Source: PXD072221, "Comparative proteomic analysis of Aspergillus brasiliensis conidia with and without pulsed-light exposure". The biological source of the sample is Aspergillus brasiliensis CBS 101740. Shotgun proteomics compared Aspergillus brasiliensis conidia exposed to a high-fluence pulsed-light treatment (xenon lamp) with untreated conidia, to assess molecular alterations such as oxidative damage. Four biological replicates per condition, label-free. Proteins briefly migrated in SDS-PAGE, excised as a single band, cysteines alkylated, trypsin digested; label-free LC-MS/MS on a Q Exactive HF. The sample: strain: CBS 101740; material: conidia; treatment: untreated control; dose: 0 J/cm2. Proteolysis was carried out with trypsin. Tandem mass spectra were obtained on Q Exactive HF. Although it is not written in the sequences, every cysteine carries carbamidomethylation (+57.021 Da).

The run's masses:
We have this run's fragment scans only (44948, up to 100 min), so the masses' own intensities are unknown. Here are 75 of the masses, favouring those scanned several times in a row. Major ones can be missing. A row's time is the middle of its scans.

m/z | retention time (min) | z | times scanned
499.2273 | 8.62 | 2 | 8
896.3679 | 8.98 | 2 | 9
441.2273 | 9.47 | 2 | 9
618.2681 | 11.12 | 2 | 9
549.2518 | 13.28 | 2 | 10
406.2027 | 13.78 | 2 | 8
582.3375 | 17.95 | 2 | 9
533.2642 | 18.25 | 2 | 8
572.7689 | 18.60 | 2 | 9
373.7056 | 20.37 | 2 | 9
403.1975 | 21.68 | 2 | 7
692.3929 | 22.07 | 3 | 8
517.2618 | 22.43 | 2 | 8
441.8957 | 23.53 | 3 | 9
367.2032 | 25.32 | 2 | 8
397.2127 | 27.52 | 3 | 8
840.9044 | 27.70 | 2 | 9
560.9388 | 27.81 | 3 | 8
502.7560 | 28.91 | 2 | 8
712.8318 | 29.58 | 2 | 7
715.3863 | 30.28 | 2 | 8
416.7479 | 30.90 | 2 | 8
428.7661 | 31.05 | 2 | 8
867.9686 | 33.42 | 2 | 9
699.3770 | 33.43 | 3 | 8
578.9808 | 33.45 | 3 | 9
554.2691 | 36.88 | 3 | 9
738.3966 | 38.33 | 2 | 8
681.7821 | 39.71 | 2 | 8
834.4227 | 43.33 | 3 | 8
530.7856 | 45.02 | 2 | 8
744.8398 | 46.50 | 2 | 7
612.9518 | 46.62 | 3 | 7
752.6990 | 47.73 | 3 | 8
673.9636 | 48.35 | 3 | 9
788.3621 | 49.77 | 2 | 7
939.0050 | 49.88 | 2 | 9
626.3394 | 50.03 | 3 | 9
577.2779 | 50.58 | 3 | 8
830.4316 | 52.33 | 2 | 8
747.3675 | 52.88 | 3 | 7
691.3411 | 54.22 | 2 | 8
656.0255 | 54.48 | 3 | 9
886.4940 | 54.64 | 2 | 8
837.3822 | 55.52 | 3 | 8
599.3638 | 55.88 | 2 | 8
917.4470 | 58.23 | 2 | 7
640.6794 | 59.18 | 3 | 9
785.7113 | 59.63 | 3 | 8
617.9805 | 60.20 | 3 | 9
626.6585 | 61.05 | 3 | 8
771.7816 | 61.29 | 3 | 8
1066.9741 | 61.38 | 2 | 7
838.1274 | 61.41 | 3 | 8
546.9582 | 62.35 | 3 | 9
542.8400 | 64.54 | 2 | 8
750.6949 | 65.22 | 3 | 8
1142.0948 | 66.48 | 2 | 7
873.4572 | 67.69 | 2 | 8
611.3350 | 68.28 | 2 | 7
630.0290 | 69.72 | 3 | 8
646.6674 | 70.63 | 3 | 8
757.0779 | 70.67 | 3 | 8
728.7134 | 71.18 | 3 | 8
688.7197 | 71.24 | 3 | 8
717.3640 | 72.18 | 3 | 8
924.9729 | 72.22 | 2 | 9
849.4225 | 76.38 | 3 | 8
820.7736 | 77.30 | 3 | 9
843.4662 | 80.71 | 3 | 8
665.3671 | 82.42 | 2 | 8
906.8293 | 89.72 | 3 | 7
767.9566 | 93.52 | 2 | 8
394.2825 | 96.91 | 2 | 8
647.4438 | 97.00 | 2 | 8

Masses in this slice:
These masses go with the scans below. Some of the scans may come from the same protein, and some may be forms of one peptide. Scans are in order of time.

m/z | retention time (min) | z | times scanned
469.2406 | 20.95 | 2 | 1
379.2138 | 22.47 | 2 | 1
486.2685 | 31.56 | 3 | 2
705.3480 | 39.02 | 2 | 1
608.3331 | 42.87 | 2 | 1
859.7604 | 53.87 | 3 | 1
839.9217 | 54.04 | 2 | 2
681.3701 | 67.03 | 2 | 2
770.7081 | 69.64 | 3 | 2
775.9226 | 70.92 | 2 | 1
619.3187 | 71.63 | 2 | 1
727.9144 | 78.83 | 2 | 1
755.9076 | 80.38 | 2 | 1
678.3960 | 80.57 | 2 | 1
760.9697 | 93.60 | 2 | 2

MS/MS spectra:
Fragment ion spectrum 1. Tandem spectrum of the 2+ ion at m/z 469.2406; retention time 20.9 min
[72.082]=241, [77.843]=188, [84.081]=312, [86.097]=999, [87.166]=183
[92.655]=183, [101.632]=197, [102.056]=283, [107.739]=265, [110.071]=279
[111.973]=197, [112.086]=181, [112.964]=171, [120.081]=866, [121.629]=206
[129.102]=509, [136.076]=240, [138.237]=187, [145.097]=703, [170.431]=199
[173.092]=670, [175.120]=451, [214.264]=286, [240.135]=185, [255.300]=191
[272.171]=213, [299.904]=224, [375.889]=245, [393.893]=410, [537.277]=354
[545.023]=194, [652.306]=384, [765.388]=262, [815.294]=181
Marked peaks:
175.120: y1 +R
537.277: y4 +YAQ
652.306: y5 +D
765.388: y6 +L
173.092: b2 +TA
145.097: a2
86.097: imm L/I
112.086: imm R-NH3
136.076: imm Y
Leading candidate: TALDYAQR (firm)
From: Uncharacterized protein (ASPBRDRAFT_184688, A0A1L9UAT3)

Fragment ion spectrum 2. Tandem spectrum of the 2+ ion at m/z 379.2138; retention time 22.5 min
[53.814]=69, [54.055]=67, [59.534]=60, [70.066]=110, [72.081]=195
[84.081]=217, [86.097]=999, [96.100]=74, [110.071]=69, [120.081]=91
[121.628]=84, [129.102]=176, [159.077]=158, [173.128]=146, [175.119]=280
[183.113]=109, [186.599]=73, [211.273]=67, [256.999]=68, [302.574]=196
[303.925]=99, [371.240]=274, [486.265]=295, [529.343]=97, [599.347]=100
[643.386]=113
Marked peaks:
175.119: y1 +R
371.240: y3 +VP
599.347: y5 +LD
159.077: b2 +AS
70.066: imm P
72.081: imm V
86.097: imm L/I
Leading candidate: ASLDVPR (good)
From: SH3 domain-containing protein (ASPBRDRAFT_125583, A0A1L9UJS9)

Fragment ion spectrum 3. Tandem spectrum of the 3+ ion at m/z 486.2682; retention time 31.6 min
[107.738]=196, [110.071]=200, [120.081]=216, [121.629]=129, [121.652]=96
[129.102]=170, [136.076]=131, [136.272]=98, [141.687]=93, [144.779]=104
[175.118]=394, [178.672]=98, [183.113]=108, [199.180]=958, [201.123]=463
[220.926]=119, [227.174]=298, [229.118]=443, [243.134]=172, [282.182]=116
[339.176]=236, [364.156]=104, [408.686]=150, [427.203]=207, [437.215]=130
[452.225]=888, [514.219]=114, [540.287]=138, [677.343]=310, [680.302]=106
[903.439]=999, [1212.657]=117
Marked peaks:
175.118: y1 +R
427.203: y3 +HD
540.287: y4 +I
677.343: y5 +H
339.176: y5^2
903.439: y7 +PE
452.225: y7^2
227.174: b2 +LL
199.180: a2
201.123: int EV-CO
229.118: int EV
243.134: int LE
110.071: imm H
Leading candidate: LLEVVPEHIHDR (firm)
From: Fructose-1,6-bisphosphatase (ASPBRDRAFT_126596, A0A1L9UH61)

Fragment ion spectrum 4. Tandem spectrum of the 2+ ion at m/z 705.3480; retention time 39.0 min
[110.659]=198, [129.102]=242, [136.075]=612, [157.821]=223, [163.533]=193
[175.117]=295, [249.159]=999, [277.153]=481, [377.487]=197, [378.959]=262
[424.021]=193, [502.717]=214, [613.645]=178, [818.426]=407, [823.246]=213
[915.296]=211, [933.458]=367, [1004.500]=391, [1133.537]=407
Marked peaks:
175.117: y1 +R
818.426: y7
933.458: y8 +D
1004.500: y9 +A
1133.537: y10 +E
277.153: b2 +LY
249.159: a2
136.075: imm Y
Leading candidate: LYEADSTNLEVR (good)
From: Uncharacterized protein (ASPBRDRAFT_184688, A0A1L9UAT3)

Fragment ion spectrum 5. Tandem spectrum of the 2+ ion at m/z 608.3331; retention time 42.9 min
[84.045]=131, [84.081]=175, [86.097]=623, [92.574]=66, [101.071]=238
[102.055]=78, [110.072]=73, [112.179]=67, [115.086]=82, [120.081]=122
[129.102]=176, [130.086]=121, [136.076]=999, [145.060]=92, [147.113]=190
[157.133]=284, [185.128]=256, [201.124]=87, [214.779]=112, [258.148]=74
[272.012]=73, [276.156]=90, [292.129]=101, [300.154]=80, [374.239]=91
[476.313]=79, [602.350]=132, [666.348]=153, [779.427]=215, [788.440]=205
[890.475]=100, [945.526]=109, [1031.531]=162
Marked peaks:
147.113: y1 +K
374.239: y3 +NL
602.350: y5 +DL
788.440: y7 +SV
1031.531: y9 +DQ
185.128: b2 +LA
300.154: b3 +D
129.102: y1-H2O
130.086: y1-NH3
157.133: a2
84.045: imm Q-NH3
84.081: imm K-NH3
86.097: imm L/I
101.071: imm Q
Leading candidate: LADQSVDLNLK (firm)
From: Ubiquitin-like modifier-activating enzyme ATG7 (ASPBRDRAFT_37663, A0A1L9UUR2)

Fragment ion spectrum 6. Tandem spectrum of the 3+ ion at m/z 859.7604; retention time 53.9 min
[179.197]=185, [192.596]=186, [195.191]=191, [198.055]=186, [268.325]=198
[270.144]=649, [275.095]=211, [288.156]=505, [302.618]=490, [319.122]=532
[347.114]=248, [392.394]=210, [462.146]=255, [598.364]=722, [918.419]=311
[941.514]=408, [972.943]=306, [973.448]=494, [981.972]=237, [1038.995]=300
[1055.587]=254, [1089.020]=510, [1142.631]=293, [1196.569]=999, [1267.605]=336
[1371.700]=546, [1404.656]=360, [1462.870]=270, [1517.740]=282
Marked peaks:
1196.569: y11
1267.605: y12 +A
1404.656: y13 +H
1517.740: y14 +I
981.972: y18^2
1089.020: y20^2 +TL
288.156: b3 +STV
972.943: y18-H2O^2
973.448: y18-NH3^2
270.144: b3-H2O
Leading candidate: STVLTLQSDDIHAPTTAESQFSTK (good)
From: Ubiquitin-like modifier-activating enzyme ATG7 (ASPBRDRAFT_37663, A0A1L9UUR2)

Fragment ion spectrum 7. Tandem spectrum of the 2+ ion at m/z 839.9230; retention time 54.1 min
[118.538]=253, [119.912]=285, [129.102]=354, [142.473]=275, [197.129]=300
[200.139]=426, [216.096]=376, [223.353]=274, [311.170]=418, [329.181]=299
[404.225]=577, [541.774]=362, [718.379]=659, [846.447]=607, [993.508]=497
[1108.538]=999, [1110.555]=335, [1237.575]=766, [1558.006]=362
Marked peaks:
404.225: y3 +TQR
718.379: y6 +NTV
846.447: y7 +Q
993.508: y8 +F
1108.538: y9 +D
1237.575: y10 +E
329.181: b3 +LTN
197.129: b2-H2O
311.170: b3-H2O
216.096: int TN
Leading candidate: LTNLEDFQNTVTQR (firm)
From: Uncharacterized protein (ASPBRDRAFT_51720, A0A1L9UWX1)

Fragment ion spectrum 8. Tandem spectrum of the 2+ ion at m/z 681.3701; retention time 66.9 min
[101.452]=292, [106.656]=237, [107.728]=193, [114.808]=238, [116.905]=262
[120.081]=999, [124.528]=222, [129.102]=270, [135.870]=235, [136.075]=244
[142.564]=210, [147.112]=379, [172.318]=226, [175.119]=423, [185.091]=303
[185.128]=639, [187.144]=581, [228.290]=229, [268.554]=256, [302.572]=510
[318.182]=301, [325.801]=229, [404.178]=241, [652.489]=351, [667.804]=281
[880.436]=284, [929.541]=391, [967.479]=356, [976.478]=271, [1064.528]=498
Marked peaks:
147.112: y1 +K
880.436: y8
967.479: y9 +S
1064.528: y10 +P
185.128: b2 +IA
129.102: y1-H2O
120.081: imm F
Leading candidate: IALPSFDGEALTK (good)
From: Branched-chain-amino-acid aminotransferase (ASPBRDRAFT_56056, A0A1L9UIH6)

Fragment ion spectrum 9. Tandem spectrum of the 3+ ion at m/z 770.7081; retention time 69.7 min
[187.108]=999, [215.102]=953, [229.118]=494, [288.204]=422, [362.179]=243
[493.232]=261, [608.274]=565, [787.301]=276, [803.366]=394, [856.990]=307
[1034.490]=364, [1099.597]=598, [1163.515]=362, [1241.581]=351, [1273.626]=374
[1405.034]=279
Marked peaks:
1034.490: y8
1163.515: y9 +E
803.366: y13^2
215.102: b2 +DV
187.108: a2
229.118: int VE
Leading candidate: DVVEFLNWAAEPEM[+15.9949]DDRKK selected as M+2 (tentative)
From: quinol--cytochrome-c reductase (ASPBRDRAFT_40102, A0A1L9UTA2), if the peptide is right

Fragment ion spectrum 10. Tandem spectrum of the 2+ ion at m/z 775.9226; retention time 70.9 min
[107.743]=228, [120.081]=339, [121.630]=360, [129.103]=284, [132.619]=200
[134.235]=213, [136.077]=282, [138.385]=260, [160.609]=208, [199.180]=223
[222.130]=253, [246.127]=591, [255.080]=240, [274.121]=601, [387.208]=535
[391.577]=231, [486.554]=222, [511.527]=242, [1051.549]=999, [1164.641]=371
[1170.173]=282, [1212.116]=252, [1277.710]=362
Marked peaks:
1051.549: y11
1164.641: y12 +L
1277.710: y13 +L
274.121: b2 +CL
387.208: b3 +L
246.127: a2
136.077: imm Y
Leading candidate: CLLLGAGTLGSYVAR (tentative)
From: Ubiquitin-like modifier-activating enzyme ATG7 (ASPBRDRAFT_37663, A0A1L9UUR2), if the peptide is right

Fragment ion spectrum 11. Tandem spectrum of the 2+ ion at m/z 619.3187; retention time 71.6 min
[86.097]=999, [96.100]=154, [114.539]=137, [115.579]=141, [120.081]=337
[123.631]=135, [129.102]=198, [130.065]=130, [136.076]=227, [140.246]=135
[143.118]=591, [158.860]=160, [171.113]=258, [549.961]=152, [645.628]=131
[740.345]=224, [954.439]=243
Marked peaks:
740.345: y6
954.439: y8 +DV
171.113: b2 +GI
129.102: y1-H2O
143.118: a2
86.097: imm L/I
136.076: imm Y
Leading candidate: GILDVVDSYEK (good)
From: Uncharacterized protein (ASPBRDRAFT_51720, A0A1L9UWX1)

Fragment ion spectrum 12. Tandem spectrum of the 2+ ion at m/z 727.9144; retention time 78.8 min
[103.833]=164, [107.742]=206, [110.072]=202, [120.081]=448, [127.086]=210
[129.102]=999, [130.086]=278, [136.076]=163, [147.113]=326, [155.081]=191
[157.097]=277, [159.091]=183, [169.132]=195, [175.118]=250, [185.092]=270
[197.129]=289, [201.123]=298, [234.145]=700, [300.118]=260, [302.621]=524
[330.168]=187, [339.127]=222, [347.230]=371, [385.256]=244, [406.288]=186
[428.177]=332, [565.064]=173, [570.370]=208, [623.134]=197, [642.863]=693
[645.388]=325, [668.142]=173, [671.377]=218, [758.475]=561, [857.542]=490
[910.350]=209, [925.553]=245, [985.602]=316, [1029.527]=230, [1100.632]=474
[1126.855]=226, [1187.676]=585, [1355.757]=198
Marked peaks:
147.113: y1 +K
234.145: y2 +S
347.230: y3 +L
645.388: y6 +NAL
758.475: y7 +L
857.542: y8 +V
985.602: y9 +Q
1100.632: y10 +D
1187.676: y11 +S
642.863: y12^2 +P
671.377: y13^2 +G
129.102: y1-H2O
130.086: y1-NH3
300.118: int PSD
428.177: int PSDQ
Leading candidate: LGPSDQVLNALLSK (firm)
From: Uncharacterized protein (ASPBRDRAFT_51720, A0A1L9UWX1)

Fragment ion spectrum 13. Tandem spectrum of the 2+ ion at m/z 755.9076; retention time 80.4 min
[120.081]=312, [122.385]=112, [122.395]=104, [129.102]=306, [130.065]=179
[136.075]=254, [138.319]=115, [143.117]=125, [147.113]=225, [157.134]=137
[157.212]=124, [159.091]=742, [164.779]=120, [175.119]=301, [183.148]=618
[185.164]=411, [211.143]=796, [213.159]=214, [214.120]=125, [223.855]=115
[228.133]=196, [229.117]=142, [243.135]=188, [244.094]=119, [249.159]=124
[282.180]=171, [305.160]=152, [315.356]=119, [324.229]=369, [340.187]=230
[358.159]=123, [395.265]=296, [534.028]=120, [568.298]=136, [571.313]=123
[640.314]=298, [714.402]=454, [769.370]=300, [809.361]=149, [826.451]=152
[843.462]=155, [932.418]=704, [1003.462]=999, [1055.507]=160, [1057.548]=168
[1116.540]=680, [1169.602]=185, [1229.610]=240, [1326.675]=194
Marked peaks:
175.119: y1 +R
640.314: y5
769.370: y6 +E
932.418: y7 +Y
1003.462: y8 +A
1116.540: y9 +L
1229.610: y10 +L
1326.675: y11 +P
282.180: b3 +IAP
395.265: b4 +L
305.160: y2-NH3
157.134: a2
324.229: int PLL
120.081: imm F
136.075: imm Y
Leading candidate: IAPLLAYENGFFR (firm)
From: Ubiquitin-like modifier-activating enzyme ATG7 (ASPBRDRAFT_37663, A0A1L9UUR2)

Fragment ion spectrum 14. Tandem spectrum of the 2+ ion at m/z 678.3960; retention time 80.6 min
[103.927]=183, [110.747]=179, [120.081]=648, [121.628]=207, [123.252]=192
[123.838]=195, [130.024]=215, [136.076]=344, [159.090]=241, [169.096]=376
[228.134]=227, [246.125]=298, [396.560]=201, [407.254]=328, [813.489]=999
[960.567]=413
Marked peaks:
813.489: y7
407.254: y7^2
960.567: y8 +F
228.134: b2 +LN
169.096: int PA
120.081: imm F
Leading candidate: LNPAFPPLFLAR (good)
From: Uncharacterized protein (ASPBRDRAFT_184688, A0A1L9UAT3)

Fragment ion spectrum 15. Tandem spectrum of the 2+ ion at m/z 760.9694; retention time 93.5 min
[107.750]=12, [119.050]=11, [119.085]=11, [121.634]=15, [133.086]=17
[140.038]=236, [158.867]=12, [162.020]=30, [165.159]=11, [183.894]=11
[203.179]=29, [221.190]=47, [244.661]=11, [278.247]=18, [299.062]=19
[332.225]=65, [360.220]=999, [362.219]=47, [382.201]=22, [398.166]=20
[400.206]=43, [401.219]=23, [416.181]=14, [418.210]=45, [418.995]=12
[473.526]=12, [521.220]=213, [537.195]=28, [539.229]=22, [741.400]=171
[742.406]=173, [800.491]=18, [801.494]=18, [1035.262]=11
Marked peaks: none
Leading candidate: unassigned

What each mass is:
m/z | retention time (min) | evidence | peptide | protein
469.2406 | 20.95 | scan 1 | TALDYAQR | Uncharacterized protein (A0A1L9UAT3)
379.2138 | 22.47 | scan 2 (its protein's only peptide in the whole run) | ASLDVPR | SH3 domain-containing protein (A0A1L9UJS9) (rests on one peptide)
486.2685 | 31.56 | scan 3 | LLEVVPEHIHDR | Fructose-1,6-bisphosphatase (A0A1L9UH61)
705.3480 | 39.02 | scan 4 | LYEADSTNLEVR | Uncharacterized protein (A0A1L9UAT3)
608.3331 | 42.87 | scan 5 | LADQSVDLNLK | Ubiquitin-like modifier-activating enzyme ATG7 (A0A1L9UUR2)
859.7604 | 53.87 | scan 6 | STVLTLQSDDIHAPTTAESQFSTK | Ubiquitin-like modifier-activating enzyme ATG7 (A0A1L9UUR2)
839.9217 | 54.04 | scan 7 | LTNLEDFQNTVTQR | Uncharacterized protein (A0A1L9UWX1)
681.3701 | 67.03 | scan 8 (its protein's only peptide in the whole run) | IALPSFDGEALTK | Branched-chain-amino-acid aminotransferase (A0A1L9UIH6) (rests on one peptide)
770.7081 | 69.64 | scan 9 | DVVEFLNWAAEPEM[+15.9949]DDRKK selected as M+2 (uncertain) | quinol--cytochrome-c reductase (A0A1L9UTA2), if the peptide is right
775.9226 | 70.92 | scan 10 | CLLLGAGTLGSYVAR (uncertain) | Ubiquitin-like modifier-activating enzyme ATG7 (A0A1L9UUR2), if the peptide is right
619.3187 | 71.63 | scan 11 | GILDVVDSYEK | Uncharacterized protein (A0A1L9UWX1)
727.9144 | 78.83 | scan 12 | LGPSDQVLNALLSK | Uncharacterized protein (A0A1L9UWX1)
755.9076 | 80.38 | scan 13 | IAPLLAYENGFFR | Ubiquitin-like modifier-activating enzyme ATG7 (A0A1L9UUR2)
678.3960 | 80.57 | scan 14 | LNPAFPPLFLAR | Uncharacterized protein (A0A1L9UAT3)
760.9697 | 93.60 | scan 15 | unlabelled | -

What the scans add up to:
- Scans 1, 4 and 14: 3 peptides of Uncharacterized protein (ASPBRDRAFT_184688, A0A1L9UAT3). These scans cover residues 160-171, 665-676 and 858-865 of its 1216 residues.
- Scans 5, 6 and 13: 3 peptides of Ubiquitin-like modifier-activating enzyme ATG7 (ASPBRDRAFT_37663, A0A1L9UUR2). These scans cover residues 237-249, 309-332 and 364-374 of its 591 residues. Scan 10 may belong here too.
- Scans 7, 11 and 12: 3 peptides of Uncharacterized protein (ASPBRDRAFT_51720, A0A1L9UWX1). These scans cover residues 200-213, 483-493 and 550-563 of its 701 residues.